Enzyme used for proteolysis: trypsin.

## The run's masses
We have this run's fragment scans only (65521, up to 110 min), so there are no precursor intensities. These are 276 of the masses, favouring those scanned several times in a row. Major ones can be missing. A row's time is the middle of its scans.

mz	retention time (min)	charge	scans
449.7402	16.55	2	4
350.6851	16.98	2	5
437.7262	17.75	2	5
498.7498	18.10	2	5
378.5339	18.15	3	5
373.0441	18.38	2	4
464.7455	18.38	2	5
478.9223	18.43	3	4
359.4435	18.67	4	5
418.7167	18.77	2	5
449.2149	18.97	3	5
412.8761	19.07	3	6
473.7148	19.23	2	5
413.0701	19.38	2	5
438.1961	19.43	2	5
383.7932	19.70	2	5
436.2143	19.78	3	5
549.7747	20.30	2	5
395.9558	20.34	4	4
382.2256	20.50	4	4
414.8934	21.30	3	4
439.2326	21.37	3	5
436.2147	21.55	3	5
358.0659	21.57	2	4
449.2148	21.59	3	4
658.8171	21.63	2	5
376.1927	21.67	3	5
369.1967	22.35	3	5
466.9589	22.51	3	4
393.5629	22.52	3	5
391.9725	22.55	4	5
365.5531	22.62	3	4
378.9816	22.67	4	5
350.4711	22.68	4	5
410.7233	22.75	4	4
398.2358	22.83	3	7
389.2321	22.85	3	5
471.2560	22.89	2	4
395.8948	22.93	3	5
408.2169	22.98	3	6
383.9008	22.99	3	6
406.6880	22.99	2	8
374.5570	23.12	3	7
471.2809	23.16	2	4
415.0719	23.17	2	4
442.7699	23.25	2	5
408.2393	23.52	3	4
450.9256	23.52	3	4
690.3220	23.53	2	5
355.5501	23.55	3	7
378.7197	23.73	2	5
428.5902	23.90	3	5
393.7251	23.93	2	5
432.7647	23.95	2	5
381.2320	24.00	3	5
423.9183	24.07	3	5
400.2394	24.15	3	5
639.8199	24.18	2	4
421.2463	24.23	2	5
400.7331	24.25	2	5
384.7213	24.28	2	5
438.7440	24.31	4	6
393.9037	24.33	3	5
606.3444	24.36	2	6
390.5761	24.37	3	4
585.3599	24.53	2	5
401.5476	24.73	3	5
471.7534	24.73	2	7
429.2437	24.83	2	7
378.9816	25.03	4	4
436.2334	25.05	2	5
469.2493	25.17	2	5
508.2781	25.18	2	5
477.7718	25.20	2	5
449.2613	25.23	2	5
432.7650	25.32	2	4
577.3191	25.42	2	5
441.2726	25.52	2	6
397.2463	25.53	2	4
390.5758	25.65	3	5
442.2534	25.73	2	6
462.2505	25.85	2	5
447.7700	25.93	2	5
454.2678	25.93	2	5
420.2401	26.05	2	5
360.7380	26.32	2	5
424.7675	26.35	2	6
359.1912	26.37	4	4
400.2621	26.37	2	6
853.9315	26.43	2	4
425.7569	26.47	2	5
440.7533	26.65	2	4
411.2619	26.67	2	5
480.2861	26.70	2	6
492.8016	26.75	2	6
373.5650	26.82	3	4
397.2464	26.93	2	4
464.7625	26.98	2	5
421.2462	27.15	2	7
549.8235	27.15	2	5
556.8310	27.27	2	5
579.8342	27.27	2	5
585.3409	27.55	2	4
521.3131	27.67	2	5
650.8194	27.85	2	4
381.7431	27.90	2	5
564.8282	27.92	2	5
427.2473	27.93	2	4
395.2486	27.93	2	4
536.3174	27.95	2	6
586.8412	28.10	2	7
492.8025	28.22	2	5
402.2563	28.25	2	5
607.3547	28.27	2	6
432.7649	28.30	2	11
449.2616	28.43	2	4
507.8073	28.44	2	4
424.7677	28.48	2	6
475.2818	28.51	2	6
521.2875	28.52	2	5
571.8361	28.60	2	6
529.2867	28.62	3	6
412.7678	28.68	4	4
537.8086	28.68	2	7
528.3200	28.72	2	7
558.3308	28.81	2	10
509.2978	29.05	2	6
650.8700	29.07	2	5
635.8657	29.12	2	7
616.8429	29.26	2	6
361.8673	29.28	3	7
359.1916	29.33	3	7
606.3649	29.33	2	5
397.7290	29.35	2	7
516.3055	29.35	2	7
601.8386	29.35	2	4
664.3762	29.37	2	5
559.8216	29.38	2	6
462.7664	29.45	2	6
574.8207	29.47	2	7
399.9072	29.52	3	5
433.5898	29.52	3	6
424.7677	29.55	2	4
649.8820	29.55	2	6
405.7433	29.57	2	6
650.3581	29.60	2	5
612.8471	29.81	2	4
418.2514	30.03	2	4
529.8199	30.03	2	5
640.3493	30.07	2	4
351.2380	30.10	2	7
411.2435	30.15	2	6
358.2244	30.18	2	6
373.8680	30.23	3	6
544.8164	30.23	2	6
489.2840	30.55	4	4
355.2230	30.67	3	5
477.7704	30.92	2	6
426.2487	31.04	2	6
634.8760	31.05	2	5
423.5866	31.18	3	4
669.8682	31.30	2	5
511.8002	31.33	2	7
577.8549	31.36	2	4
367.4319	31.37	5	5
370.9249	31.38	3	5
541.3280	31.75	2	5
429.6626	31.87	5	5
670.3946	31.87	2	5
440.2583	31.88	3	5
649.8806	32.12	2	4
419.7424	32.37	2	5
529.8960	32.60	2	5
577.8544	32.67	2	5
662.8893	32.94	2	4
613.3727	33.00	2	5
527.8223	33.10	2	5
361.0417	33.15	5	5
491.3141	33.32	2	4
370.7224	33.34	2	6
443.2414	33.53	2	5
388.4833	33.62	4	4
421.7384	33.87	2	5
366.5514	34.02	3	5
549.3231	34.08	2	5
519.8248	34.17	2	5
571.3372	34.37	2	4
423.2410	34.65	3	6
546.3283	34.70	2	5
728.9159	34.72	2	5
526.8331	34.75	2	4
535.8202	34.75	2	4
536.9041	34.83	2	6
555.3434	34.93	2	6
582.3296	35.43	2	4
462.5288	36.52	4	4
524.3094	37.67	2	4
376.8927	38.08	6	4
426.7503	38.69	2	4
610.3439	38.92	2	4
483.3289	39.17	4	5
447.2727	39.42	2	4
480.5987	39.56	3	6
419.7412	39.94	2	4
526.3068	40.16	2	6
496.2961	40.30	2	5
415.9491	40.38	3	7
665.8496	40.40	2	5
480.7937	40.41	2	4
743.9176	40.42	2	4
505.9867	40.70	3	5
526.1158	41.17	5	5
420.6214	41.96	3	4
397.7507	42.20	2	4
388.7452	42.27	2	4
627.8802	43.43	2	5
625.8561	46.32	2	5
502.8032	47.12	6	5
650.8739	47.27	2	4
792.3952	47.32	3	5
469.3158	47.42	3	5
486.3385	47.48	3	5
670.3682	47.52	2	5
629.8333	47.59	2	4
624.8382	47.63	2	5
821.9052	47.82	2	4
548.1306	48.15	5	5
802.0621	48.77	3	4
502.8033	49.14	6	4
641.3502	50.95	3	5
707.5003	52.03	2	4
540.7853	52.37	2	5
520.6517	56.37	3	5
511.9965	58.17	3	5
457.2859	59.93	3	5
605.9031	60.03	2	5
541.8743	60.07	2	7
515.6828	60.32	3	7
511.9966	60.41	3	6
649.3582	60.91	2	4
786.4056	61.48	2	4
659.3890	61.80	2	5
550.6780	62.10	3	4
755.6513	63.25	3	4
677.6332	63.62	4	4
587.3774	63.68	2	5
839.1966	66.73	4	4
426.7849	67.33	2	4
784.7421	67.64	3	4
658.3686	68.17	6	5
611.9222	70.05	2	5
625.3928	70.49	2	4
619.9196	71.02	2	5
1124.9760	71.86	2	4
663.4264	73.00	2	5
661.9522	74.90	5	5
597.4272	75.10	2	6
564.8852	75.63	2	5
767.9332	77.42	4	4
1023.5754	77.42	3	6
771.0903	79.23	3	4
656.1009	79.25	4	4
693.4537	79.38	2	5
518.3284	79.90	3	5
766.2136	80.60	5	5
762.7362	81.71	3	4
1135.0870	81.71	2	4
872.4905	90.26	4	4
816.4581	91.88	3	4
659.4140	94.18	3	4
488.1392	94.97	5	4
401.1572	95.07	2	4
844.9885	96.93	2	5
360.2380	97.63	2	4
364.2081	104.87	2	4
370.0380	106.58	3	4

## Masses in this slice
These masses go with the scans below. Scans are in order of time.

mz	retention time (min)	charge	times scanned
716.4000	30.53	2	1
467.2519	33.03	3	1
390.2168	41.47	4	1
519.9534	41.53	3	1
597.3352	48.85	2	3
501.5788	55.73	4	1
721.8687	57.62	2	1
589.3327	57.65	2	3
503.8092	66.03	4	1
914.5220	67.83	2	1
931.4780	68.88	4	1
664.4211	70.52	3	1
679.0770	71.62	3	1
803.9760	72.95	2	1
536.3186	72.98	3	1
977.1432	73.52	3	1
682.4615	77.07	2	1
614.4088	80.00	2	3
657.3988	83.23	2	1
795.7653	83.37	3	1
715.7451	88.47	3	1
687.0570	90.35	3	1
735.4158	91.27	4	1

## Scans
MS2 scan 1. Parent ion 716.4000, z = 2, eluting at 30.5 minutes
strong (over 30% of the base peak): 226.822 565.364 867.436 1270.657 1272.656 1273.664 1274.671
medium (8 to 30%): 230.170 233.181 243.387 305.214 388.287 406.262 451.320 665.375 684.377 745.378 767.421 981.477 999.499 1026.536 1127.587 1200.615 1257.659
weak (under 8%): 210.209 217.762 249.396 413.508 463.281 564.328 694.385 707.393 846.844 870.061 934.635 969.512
Fragment assignments: 867.436 is b6, 565.364 is y2, 1026.536 is y7, 451.320 is y1, 406.262 is b1, 981.477 is b7, 305.214 is cleaved tag, 767.421 is y4, 665.375 is b4, 463.281 is b2, 564.328 is b3, 969.512 is y6, 707.393 is p-H2O++
Peptide call: (+304.21)-TGTTSDNK(+304.21)
Certainty: 0.99

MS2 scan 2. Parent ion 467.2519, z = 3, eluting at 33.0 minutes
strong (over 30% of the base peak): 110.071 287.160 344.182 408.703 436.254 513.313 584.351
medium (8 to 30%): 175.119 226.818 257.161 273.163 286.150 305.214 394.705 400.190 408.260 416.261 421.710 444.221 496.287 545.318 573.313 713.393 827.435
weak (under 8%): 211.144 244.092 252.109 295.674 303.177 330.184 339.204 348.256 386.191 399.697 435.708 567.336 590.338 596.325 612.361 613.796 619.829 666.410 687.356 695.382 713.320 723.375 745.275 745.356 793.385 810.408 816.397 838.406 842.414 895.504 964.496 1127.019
Fragment assignments: 436.254 is b1, 513.313 is y4, 344.182 is b3++, 110.071 is H immonium, 584.351 is y5, 287.160 is b2++, 408.703 is b4++, 573.313 is b2, 827.435 is y7, 713.393 is y6, 400.190 is b4-NH3++, 175.119 is y1, 408.260 is a1, 444.221 is b5++, 305.214 is cleaved tag, 496.287 is y4-NH3, 416.261 is y3, 286.150 is y2-NH3, 257.161 is y4++, 545.318 is a2, 435.708 is b5-NH3++, 339.204 is int(PIQ), 810.408 is y7-NH3, 303.177 is y2, 252.109 is int(HN), 211.144 is int(PI), 244.092 is int(NQ(+0.98)), 964.496 is y8, 399.697 is b4-H2O++, 816.397 is b4, 687.356 is b3
Peptide call: (+304.21)-MHNQ(+0.98)APIQR
Certainty: 0.99

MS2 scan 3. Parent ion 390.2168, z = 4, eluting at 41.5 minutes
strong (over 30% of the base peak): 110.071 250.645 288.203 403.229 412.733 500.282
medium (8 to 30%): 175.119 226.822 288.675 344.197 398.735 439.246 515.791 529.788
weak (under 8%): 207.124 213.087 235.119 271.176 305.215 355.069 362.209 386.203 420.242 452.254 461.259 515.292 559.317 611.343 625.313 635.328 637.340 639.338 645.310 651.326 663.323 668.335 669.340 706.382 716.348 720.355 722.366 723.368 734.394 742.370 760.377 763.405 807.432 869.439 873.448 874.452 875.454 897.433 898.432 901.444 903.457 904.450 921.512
Fragment assignments: 288.203 is y2, 412.733 is b4++, 403.229 is y3, 500.282 is y4, 250.645 is y4++, 110.071 is H immonium, 288.675 is b2++, 175.119 is y1, 529.788 is b6++, 362.209 is b3++, 452.254 is b5-H2O++, 461.259 is b5++, 213.087 is int(PD), 271.176 is y2-NH3, 420.242 is b1, 207.124 is int(PH-CO), 559.317 is b2-NH3, 637.340 is y5, 305.215 is cleaved tag, 807.432 is b4-NH3, 386.203 is y3-NH3, 235.119 is int(PH), 706.382 is b3-NH3, 734.394 is y6, 921.512 is b5
Peptide call: (+304.21)-DRFTPHPDLR
Certainty: 0.99

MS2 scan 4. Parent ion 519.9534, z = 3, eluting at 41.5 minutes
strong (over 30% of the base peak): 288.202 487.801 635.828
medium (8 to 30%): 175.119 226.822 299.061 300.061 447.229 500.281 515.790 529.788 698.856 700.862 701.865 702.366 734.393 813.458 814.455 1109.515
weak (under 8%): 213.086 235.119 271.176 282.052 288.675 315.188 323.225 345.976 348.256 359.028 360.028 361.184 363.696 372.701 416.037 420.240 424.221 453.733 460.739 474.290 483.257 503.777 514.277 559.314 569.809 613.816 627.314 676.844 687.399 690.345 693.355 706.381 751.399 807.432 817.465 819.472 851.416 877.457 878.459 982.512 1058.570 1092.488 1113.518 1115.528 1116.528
The same neutral mass as scan 3, at another charge and at about the same time. Shared peaks include scan 3's b1, b2++, b6++, y1, y2, y4 and y6.
Fragment assignments: 288.202 is y2, 635.828 is b8++, 175.119 is y1, 529.788 is b6++, 734.393 is y6, 500.281 is y4, 569.809 is y9++, 271.176 is y2-NH3, 483.257 is y4-NH3, 807.432 is b4-NH3, 514.277 is p-NH3+++, 235.119 is int(PH), 627.314 is b8-NH3++, 288.675 is b2++, 982.512 is y8, 213.086 is int(PD), 706.381 is b3-NH3, 559.314 is b2-NH3, 420.240 is b1, 1058.570 is b6
Peptide call: (+304.21)-DRFTPHPDLR
Certainty: 0.99

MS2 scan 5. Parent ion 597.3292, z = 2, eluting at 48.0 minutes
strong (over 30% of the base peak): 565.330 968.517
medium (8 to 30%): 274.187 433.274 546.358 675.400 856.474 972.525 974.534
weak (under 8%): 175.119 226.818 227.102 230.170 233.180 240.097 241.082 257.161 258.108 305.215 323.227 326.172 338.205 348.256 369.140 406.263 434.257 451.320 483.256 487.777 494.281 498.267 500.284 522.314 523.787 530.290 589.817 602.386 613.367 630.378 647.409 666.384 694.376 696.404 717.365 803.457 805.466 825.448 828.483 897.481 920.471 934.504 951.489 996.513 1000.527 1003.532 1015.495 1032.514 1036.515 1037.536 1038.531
Fragment assignments: 565.330 is p-CH4SO++, 274.187 is y2, 856.474 is b5-CH4SO, 630.378 is b3-CH4SO, 175.119 is y1, 694.376 is b3, 696.404 is y6-CH4SO, 483.256 is y4-NH3, 406.263 is a1, 920.471 is b5, 500.284 is y4, 434.257 is b1, 613.367 is y5, 305.215 is cleaved tag, 257.161 is y2-NH3, 666.384 is a3
Peptide call: (+304.21)-EM(+15.99)LPEVR
Certainty: 0.90

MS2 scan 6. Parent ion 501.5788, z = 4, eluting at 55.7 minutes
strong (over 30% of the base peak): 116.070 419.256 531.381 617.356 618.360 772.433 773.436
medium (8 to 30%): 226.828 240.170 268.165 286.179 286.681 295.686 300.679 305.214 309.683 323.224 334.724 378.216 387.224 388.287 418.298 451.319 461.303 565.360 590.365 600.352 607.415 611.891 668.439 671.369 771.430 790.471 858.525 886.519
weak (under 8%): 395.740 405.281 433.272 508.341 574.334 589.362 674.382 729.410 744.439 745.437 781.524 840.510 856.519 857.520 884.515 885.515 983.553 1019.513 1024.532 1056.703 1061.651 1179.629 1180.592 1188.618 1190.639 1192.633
Fragment assignments: 531.381 is b2, 305.214 is cleaved tag, 334.724 is b3++, 790.471 is y5, 418.298 is b1, 451.319 is y1, 565.360 is y3, 607.415 is b5++, 668.439 is b3, 387.224 is y5-NH3++, 611.891 is y6++, 395.740 is y5++, 405.281 is b5+++, 508.341 is y2, 781.524 is b4
Peptide call: (+304.21)-LIHIK(+304.21)PQGGK(+304.21)
Certainty: 0.99

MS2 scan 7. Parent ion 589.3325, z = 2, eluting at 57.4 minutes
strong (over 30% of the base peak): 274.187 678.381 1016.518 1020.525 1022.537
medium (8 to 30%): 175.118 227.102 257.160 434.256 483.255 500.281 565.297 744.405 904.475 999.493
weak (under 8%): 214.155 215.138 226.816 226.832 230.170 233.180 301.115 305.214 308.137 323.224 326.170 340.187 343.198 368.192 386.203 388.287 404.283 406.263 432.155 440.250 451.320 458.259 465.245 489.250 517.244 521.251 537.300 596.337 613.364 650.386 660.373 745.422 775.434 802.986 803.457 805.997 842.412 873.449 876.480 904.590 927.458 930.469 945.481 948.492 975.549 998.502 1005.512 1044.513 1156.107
Compared with scan 5, this peptide measures about 15.99 Da lighter. Recurring here: scan 5's b1, y1, y2, y4 and y5. Shifted by that mass: scan 5's b3 to 678.381, b5 to 904.475.
Fragment assignments: 274.187 is y2, 678.381 is b3, 904.475 is b5, 565.297 is b2, 175.118 is y1, 744.405 is y6, 483.255 is y4-NH3, 500.281 is y4, 434.256 is b1, 227.102 is int(PE), 257.160 is y2-NH3, 650.386 is a3, 326.170 is int(PEV), 876.480 is a5, 613.364 is y5, 305.214 is cleaved tag, 406.263 is a1, 775.434 is b4, 537.300 is a2, 596.337 is y5-NH3, 340.187 is int(LPE), 386.203 is y3-NH3, 660.373 is b3-H2O
Peptide call: (+304.21)-EMLPEVR
Certainty: 0.99

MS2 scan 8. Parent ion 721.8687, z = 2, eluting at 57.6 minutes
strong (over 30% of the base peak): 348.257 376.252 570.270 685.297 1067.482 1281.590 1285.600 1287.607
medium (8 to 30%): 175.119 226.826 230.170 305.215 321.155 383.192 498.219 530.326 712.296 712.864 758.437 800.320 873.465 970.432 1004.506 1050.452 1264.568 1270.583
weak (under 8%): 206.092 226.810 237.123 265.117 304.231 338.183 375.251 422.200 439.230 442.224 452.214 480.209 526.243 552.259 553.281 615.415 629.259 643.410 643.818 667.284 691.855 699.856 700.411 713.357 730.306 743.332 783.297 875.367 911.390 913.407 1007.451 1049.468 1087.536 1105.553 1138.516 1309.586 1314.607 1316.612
Fragment assignments: 1067.482 is y9, 570.270 is y4, 376.252 is b1, 685.297 is y5, 348.257 is a1, 873.465 is b6, 175.119 is y1, 498.219 is int(PGLDD), 305.215 is cleaved tag, 383.192 is int(PGLD), 1050.452 is y9-NH3, 758.437 is b5, 712.864 is p-H2O++, 321.155 is y2-NH3, 530.326 is b3, 970.432 is y8, 800.320 is y6, 1004.506 is b7, 338.183 is y2, 1087.536 is b8-H2O, 643.410 is b4, 713.357 is p-NH3++, 439.230 is y3, 237.123 is int(TY-CO), 783.297 is y6-NH3, 1105.553 is b8, 629.259 is int(PGLDDM), 1049.468 is y9-H2O, 913.407 is y7, 265.117 is int(TY), 422.200 is y3-NH3, 615.415 is a4, 667.284 is y5-H2O, 552.259 is y4-H2O
Peptide call: (+304.21)-APGLDDMTYR
Certainty: 0.99

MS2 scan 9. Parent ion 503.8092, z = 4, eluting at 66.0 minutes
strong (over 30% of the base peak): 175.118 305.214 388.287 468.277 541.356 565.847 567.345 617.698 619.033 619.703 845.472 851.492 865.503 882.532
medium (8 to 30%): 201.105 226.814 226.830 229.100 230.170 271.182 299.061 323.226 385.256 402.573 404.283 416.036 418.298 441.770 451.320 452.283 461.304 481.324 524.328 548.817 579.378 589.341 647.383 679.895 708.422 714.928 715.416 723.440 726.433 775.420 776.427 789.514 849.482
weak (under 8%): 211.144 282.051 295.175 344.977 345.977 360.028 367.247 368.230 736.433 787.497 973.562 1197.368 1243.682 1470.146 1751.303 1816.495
Fragment assignments: 565.847 is b4++, 567.345 is b2, 305.214 is cleaved tag, 541.356 is y4, 175.118 is y1, 865.503 is y7-NH3, 882.532 is y7, 468.277 is b1, 441.770 is y7++, 524.328 is y4-NH3, 679.895 is b6++, 271.182 is y4++, 723.440 is y9++, 708.422 is int(PMLPIR), 714.928 is y9-NH3++, 367.247 is int(PIR), 736.433 is b7++
Peptide call: (+304.21)-YVMK(+304.21)PMLPIRR
Certainty: 0.99

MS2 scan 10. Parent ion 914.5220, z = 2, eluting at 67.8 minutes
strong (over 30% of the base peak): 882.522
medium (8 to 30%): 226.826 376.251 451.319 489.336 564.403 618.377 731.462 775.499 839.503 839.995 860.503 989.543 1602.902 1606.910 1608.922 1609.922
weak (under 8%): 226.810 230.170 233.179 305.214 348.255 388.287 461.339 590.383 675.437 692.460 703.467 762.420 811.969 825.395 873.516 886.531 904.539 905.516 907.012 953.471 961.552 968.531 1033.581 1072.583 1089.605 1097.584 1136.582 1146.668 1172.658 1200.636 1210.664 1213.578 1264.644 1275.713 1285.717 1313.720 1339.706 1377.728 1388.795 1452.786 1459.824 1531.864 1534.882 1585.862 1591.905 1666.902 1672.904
Fragment assignments: 882.522 is p-CH4SO++, 618.377 is b3, 451.319 is y1, 376.251 is b1, 989.543 is b6, 731.462 is b4, 564.403 is y2, 860.503 is b5, 775.499 is y4-CH4SO, 489.336 is b2, 839.503 is y4, 1033.581 is y6-CH4SO, 692.460 is y3, 1200.636 is b8-CH4SO, 1146.668 is y7-CH4SO, 1313.720 is b9-CH4SO, 305.214 is cleaved tag, 348.255 is a1, 1072.583 is b7-CH4SO, 904.539 is y5-CH4SO, 1377.728 is b9, 1388.795 is y9-CH4SO, 1264.644 is b8, 1097.584 is y6, 1275.713 is y8-CH4SO, 905.516 is p-H2O++, 1339.706 is y8, 703.467 is a4, 1136.582 is b7, 961.552 is a6, 1210.664 is y7, 968.531 is y5, 675.437 is y3-NH3, 590.383 is a3, 461.339 is a2, 1452.786 is y9
Peptide call: (+304.21)-ALEIEEM(+15.99)QLK(+304.21)
Certainty: 0.99

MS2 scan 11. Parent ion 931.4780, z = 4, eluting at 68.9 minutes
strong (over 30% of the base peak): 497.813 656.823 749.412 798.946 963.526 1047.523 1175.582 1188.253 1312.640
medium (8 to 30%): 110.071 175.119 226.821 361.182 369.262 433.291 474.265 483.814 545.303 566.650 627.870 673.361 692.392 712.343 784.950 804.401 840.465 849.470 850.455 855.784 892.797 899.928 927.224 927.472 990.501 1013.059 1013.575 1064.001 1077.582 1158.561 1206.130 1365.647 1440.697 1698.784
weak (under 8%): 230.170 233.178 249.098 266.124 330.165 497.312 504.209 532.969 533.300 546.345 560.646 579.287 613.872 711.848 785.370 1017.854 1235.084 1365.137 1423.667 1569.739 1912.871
Fragment assignments: 1047.523 is y10, 963.526 is b11++, 497.813 is b3++, 1175.582 is y11, 749.412 is b7++, 798.946 is b8++, 1312.640 is y12, 656.823 is y12++, 927.472 is p-NH3++++ 13C, 692.392 is b6++, 849.470 is b9++, 927.224 is p-NH3++++, 804.401 is y7, 110.071 is H immonium, 627.870 is b5++, 1158.561 is y11-NH3, 990.501 is y9, 840.465 is b9-H2O++, 1365.647 is y24++ 13C, 361.182 is y3, 892.797 is b17+++, 712.343 is y13-NH3++, 1013.059 is b12++, 673.361 is y6, 1077.582 is b13++, 545.303 is y5, 369.262 is b1++, 1206.130 is b15++, 175.119 is y1, 433.291 is b2++, 474.265 is y4, 1064.001 is y19++, 1440.697 is y13, 1698.784 is y15, 711.848 is y13-H2O++, 1569.739 is y14, 266.124 is int(QH), 330.165 is int(TLD), 1365.137 is y24++, 785.370 is y14++, 1423.667 is y13-NH3, 579.287 is y11-H2O++, 504.209 is int(PYEN), 1235.084 is y22++, 1912.871 is y17
Peptide call: (+304.21)-K(+304.21)QEPYENVTLDVEEQHQGSVMQALGER
Certainty: 0.99

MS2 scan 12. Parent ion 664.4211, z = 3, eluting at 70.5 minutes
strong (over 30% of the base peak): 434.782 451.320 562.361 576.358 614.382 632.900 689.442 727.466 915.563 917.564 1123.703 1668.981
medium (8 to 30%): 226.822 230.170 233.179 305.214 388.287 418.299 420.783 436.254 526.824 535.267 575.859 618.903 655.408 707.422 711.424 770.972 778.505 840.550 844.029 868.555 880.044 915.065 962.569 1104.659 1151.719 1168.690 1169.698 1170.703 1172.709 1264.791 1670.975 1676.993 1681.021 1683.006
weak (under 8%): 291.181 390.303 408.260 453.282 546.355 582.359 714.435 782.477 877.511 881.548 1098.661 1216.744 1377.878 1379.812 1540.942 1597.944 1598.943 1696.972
Fragment assignments: 632.900 is b6++, 614.382 is y2, 576.358 is b5++, 727.466 is y3, 451.320 is y1, 1123.703 is y7, 689.442 is b7++, 434.782 is b2++, 562.361 is y7++, 526.824 is b4++, 840.550 is y4, 436.254 is b1, 305.214 is cleaved tag, 868.555 is b2, 770.972 is b8++, 778.505 is y8++, 420.783 is y4++, 1264.791 is b6, 1151.719 is b5, 1377.878 is b7, 408.260 is a1, 1540.942 is b8
Peptide call: (+304.21)-MK(+304.21)PSVILYK(+304.21)
Certainty: 0.99

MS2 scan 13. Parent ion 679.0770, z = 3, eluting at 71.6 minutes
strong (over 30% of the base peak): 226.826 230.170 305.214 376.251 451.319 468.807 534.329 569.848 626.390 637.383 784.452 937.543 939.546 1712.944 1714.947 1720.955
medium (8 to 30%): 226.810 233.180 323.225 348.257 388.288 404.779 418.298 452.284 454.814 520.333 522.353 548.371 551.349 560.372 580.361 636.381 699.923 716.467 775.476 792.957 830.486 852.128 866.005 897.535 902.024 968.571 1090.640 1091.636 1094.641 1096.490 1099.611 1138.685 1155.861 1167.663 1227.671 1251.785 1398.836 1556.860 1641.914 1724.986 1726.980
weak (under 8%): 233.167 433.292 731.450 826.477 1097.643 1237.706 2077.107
Fragment assignments: 569.848 is b6++, 626.390 is b7++, 451.319 is y1, 784.452 is y4, 534.329 is b5++, 637.383 is y3, 305.214 is cleaved tag, 468.807 is b4++, 376.251 is b1, 897.535 is y5, 580.361 is y2, 968.571 is y6, 792.957 is b10++, 699.923 is b8++, 1138.685 is b6, 1099.611 is y7, 1227.671 is y9, 830.486 is y10++, 404.779 is b2++, 1398.836 is b8, 348.257 is a1, 433.292 is b3++
Peptide call: (+304.21)-AK(+304.21)GAMALFGEK(+304.21)
Certainty: 0.99

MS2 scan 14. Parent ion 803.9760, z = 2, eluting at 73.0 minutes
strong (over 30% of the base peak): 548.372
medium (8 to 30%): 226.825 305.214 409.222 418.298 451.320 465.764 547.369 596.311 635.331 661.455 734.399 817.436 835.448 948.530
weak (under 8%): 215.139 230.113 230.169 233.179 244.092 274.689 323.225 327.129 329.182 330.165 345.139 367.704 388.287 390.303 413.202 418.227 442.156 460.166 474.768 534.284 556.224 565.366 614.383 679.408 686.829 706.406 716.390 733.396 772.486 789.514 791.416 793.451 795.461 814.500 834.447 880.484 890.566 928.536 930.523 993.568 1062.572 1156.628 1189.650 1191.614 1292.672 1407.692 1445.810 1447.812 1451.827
Fragment assignments: 451.320 is y1, 418.298 is b1, 305.214 is cleaved tag, 614.383 is y2, 1189.650 is y7, 390.303 is a1, 993.568 is b6, 880.484 is b5, 565.366 is b2, 795.461 is p-NH3++, 814.500 is y4, 793.451 is b4, 928.536 is y5, 1156.628 is b7, 679.408 is b3
Peptide call: (+304.21)-IFNNSLYK(+304.21)
Certainty: 0.99
Probable second peptide in the scan: (+304.21)-GGDTVTLNETDLTQIPK(+304.21), 3+, precursor 804.11. Ions: 534.284 is b3, 548.372 is y2, 635.331 is b4, 661.455 is y3, 734.399 is b5, 789.514 is y4, 835.448 is b6, 890.566 is y5, 948.530 is b7, 1062.572 is b8, 1191.614 is b9, 1407.692 is b11

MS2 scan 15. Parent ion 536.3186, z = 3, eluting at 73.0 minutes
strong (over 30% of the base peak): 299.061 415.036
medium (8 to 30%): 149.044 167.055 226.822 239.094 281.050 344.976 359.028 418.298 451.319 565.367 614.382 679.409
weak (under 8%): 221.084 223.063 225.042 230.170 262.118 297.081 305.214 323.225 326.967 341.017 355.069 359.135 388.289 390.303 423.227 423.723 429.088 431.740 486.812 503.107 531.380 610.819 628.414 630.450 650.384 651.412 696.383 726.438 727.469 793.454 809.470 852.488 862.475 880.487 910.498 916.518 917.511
The same neutral mass as scan 14, in a different charge state and at about the same time. The peaks in common include scan 14's b1, b2, b3, b4, b5, y1 and y2.
Fragment assignments: 614.382 is y2, 451.319 is y1, 418.298 is b1, 679.409 is b3, 565.367 is b2, 793.454 is b4, 390.303 is a1, 305.214 is cleaved tag, 880.487 is b5, 727.469 is y3, 862.475 is b5-H2O, 651.412 is a3, 852.488 is a5
Peptide call: (+304.21)-IFNNSLYK(+304.21)
Certainty: 0.99

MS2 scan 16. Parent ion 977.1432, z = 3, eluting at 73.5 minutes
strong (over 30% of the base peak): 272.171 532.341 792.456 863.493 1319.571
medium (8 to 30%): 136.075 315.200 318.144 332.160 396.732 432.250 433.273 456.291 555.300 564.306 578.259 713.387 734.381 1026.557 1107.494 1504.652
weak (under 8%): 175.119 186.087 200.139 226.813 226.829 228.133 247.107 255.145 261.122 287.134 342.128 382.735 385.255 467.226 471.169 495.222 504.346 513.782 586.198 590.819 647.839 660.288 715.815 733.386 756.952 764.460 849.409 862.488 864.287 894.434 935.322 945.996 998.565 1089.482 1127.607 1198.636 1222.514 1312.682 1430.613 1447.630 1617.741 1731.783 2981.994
Fragment assignments: 532.341 is b3, 1319.571 is y11, 863.493 is b6, 272.171 is y2, 792.456 is b5, 456.291 is y4, 1504.652 is y13, 734.381 is y6, 433.273 is b2, 1026.557 is b7, 136.075 is Y immonium, 1107.494 is y9, 332.160 is int(PYA), 849.409 is y7, 504.346 is a3, 385.255 is y3, 586.198 is int(PDEED), 1222.514 is y10, 660.288 is y11++, 287.134 is int(TAN), 1127.607 is b8, 175.119 is y1, 255.145 is y2-NH3, 261.122 is int(PY), 764.460 is a5, 1430.613 is y12-NH3, 1312.682 is b10, 471.169 is int(PDEE), 1731.783 is y15, 342.128 is int(PDE), 228.133 is int(NL), 200.139 is int(NL-CO), 1617.741 is y14, 1198.636 is b9, 998.565 is a7, 1089.482 is y9-H2O, 1447.630 is y12, 186.087 is int(AN), 495.222 is int(PYAY)
Peptide call: (+304.21)-GAVPYAYTANLGQPDEEDYDAIPR
Certainty: 0.99

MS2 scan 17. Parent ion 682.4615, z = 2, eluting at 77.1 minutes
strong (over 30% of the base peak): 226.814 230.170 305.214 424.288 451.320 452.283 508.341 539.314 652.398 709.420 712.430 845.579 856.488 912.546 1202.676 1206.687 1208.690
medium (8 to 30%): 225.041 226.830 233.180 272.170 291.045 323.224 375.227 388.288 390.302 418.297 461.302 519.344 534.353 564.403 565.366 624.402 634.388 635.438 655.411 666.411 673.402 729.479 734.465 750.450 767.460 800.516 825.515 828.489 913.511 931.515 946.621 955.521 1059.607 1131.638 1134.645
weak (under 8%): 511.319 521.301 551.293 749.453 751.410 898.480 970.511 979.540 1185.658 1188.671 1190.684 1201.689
Fragment assignments: 451.320 is y1, 305.214 is cleaved tag, 845.579 is y5, 418.297 is b1, 519.344 is b2, 564.403 is y2, 946.621 is y6, 800.516 is b5, 729.479 is b4, 390.302 is a1, 635.438 is y3
Peptide call: (+304.21)-LTPLALK(+304.21)
Certainty: 0.45
Probable second peptide in the scan: (+304.21)-FSIGFGK(+304.21), 2+, precursor 682.41. Ions: 508.341 is y2, 539.314 is b2, 652.398 is b3, 655.411 is y3, 709.420 is b4, 712.430 is y4, 825.515 is y5, 856.488 is b5, 912.546 is y6, 913.511 is b6

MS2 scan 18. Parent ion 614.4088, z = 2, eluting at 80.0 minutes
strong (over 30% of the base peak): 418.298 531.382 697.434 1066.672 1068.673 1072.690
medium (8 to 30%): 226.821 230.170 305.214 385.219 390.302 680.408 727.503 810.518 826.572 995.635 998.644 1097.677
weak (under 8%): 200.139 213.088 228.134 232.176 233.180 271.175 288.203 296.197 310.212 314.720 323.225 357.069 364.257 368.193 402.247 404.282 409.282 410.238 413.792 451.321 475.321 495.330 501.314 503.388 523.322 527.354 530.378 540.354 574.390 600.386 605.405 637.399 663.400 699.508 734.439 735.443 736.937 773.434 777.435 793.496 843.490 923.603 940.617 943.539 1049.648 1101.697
Fragment assignments: 531.382 is b2, 418.298 is b1, 697.434 is y6, 727.503 is b4, 810.518 is y7, 680.408 is y6-NH3, 390.302 is a1, 385.219 is y3-NH3, 305.214 is cleaved tag, 826.572 is b5, 410.238 is int(PVVN), 940.617 is b6, 523.322 is int(PVVNL), 271.175 is y2-NH3, 402.247 is y3, 605.405 is p-H2O++, 288.203 is y2, 793.496 is y7-NH3, 501.314 is y4, 296.197 is int(PVV), 310.212 is int(IPV), 503.388 is a2, 600.386 is y5, 409.282 is int(IPVV), 699.508 is a4
Peptide call: (+304.21)-IIPVVNLR
Certainty: 0.99

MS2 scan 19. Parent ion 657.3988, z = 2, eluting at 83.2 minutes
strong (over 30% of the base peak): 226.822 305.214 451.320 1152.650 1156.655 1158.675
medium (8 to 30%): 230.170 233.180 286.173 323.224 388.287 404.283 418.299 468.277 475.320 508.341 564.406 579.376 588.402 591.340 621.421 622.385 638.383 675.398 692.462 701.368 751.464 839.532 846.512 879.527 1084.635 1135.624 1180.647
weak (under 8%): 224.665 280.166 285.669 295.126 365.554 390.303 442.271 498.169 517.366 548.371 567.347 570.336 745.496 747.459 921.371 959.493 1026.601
Fragment assignments: 305.214 is cleaved tag, 638.383 is b3, 879.527 is b5, 751.464 is b4, 468.277 is b1, 846.512 is y7, 567.347 is b2, 747.459 is y6, 1026.601 is b6
Peptide call: (+304.21)-YVALQFLR
Certainty: 0.90

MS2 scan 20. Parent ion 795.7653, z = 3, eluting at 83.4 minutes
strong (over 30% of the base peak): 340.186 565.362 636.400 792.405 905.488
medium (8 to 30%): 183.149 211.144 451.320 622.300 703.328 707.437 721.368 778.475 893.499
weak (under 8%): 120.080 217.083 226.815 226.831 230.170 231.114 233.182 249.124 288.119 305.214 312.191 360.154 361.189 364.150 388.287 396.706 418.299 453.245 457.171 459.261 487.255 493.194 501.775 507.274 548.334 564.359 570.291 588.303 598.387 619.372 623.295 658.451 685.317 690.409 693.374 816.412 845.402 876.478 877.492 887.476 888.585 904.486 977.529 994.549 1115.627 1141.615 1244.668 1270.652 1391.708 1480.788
Fragment assignments: 905.488 is b6, 792.405 is b5, 340.186 is int(PLE), 636.400 is y3, 565.362 is y2, 707.437 is y4, 622.300 is b3, 451.320 is y1, 721.368 is b4, 211.144 is int(LP), 703.328 is int(PLEFTD), 778.475 is y5, 893.499 is y6, 183.149 is int(LP-CO), 877.492 is a6, 487.255 is int(PLEF), 305.214 is cleaved tag, 994.549 is y7, 1244.668 is b9, 1115.627 is b8, 120.080 is F immonium, 548.334 is y2-NH3, 887.476 is b6-H2O, 619.372 is y3-NH3, 507.274 is b2, 1141.615 is y8, 249.124 is int(FT), 288.119 is int(TDA), 690.409 is y4-NH3, 364.150 is int(FTD), 588.303 is int(PLEFT), 217.083 is int(TD), 493.194 is int(EFTD), 693.374 is a4, 876.478 is y6-NH3, 231.114 is int(FT-H2O), 1480.788 is y11, 977.529 is y7-NH3, 1270.652 is y9
Peptide call: (+304.21)-SDDVALPLEFTDAAANK(+304.21)
Certainty: 0.99

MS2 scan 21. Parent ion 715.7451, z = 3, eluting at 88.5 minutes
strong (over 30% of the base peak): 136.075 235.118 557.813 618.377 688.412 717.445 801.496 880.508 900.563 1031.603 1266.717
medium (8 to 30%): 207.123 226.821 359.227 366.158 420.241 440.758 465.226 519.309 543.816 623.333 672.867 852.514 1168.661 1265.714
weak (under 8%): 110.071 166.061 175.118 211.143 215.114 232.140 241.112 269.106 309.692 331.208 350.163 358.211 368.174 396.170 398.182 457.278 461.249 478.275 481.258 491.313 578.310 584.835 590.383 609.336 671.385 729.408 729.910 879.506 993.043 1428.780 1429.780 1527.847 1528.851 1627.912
Fragment assignments: 717.445 is b4, 618.377 is b3, 688.412 is y6, 880.508 is b5, 1031.603 is y9, 900.563 is y8, 557.813 is b7++, 136.075 is Y immonium, 801.496 is y7, 1266.717 is y11 13C, 235.118 is int(PH), 1265.714 is y11, 519.309 is b2, 1168.661 is y10, 207.123 is int(PH-CO), 420.241 is b1, 623.333 is b8++, 672.867 is b9++, 852.514 is a5, 366.158 is int(PHM), 465.226 is int(PHMV), 584.835 is y10++, 1429.780 is y12 13C, 358.211 is int(PLF), 671.385 is y6-NH3, 110.071 is H immonium, 1428.780 is y12, 269.106 is int(HM), 590.383 is a3, 457.278 is int(PLFV), 578.310 is int(PHMVI), 175.118 is y1, 478.275 is y4, 368.174 is int(HMV), 1528.851 is y13 13C, 729.910 is b10++ 13C, 729.408 is b10++, 398.182 is int(YPH), 211.143 is int(IP), 481.258 is int(HMVI), 491.313 is a2, 461.249 is y4-NH3, 232.140 is y2, 331.208 is y3, 1527.847 is y13, 215.114 is y2-NH3, 241.112 is int(HM-CO)
Peptide call: (+304.21)-DVVVYPHMVIPLFVGR
Certainty: 0.99

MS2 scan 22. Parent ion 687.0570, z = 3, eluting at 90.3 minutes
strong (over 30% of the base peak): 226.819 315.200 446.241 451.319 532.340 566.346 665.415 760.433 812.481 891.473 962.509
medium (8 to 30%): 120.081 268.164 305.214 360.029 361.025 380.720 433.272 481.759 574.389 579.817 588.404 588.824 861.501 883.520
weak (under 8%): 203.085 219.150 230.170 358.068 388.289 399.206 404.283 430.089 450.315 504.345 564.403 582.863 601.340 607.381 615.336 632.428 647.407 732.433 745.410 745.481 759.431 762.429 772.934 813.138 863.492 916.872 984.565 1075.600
Fragment assignments: 760.433 is b4, 566.346 is y2, 532.340 is b2, 451.319 is y1, 665.415 is y3, 962.509 is b6, 891.473 is b5, 812.481 is y4, 120.081 is F immonium, 433.272 is b1, 883.520 is y5, 305.214 is cleaved tag, 1075.600 is b7, 984.565 is y6, 647.407 is y3-H2O, 504.345 is a2, 203.085 is int(MA)
Peptide call: (+304.21)-QVPMMALTAFVDK(+304.21)
Certainty: 0.99

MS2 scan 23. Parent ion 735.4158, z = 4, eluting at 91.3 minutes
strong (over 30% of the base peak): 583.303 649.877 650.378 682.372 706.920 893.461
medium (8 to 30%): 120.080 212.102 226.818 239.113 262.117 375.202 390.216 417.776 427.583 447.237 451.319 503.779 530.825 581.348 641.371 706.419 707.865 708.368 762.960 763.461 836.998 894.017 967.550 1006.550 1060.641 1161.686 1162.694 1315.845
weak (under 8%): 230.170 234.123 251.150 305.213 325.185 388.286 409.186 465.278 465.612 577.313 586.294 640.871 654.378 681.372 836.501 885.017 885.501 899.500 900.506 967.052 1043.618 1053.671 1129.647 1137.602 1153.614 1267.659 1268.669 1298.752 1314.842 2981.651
Fragment assignments: 682.372 is b3, 893.461 is b5, 583.303 is b2, 650.378 is y9++ 13C, 649.877 is y9++, 706.920 is y10++ 13C, 706.419 is y10++, 581.348 is y8++, 1060.641 is y7, 1006.550 is b6, 212.102 is int(PN), 530.825 is y7++, 763.461 is y11++ 13C, 120.080 is F immonium, 762.960 is y11++, 836.998 is y12++ 13C, 417.776 is y5++, 262.117 is int(FN), 967.550 is y14++ 13C, 451.319 is y1, 239.113 is int(HT), 1161.686 is y8, 1162.694 is y8 13C, 375.202 is int(NLF), 836.501 is y12++, 305.213 is cleaved tag, 640.871 is y9-H2O++, 251.150 is int(LH), 586.294 is int(PNLFN), 325.185 is int(PNL), 1298.752 is y9, 1153.614 is b7, 1268.669 is b8 13C, 654.378 is a3, 967.052 is y14++, 234.123 is int(FN-CO), 409.186 is int(FNF), 1043.618 is y7-NH3, 465.278 is int(LLHT), 1267.659 is b8
Peptide call: (+304.21)-YDVPNLFNFLLHTPEGGLRK(+304.21)
Certainty: 0.99

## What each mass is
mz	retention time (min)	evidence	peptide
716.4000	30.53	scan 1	(+304.21)-TGTTSDNK(+304.21)
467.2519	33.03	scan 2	(+304.21)-MHNQ(+0.98)APIQR
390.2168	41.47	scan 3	(+304.21)-DRFTPHPDLR
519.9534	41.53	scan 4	(+304.21)-DRFTPHPDLR
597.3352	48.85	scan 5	(+304.21)-EM(+15.99)LPEVR
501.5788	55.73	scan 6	(+304.21)-LIHIK(+304.21)PQGGK(+304.21)
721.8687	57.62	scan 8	(+304.21)-APGLDDMTYR
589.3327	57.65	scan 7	(+304.21)-EMLPEVR
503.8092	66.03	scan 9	(+304.21)-YVMK(+304.21)PMLPIRR
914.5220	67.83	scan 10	(+304.21)-ALEIEEM(+15.99)QLK(+304.21)
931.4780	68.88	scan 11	(+304.21)-K(+304.21)QEPYENVTLDVEEQHQGSVMQALGER
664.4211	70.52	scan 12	(+304.21)-MK(+304.21)PSVILYK(+304.21)
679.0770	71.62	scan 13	(+304.21)-AK(+304.21)GAMALFGEK(+304.21)
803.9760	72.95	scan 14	(+304.21)-IFNNSLYK(+304.21)
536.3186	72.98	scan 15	(+304.21)-IFNNSLYK(+304.21)
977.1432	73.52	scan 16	(+304.21)-GAVPYAYTANLGQPDEEDYDAIPR
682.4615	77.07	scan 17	(+304.21)-LTPLALK(+304.21) (only a guess)
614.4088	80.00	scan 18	(+304.21)-IIPVVNLR
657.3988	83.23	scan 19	(+304.21)-YVALQFLR
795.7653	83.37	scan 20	(+304.21)-SDDVALPLEFTDAAANK(+304.21)
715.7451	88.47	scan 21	(+304.21)-DVVVYPHMVIPLFVGR
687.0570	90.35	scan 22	(+304.21)-QVPMMALTAFVDK(+304.21)
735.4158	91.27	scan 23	(+304.21)-YDVPNLFNFLLHTPEGGLRK(+304.21)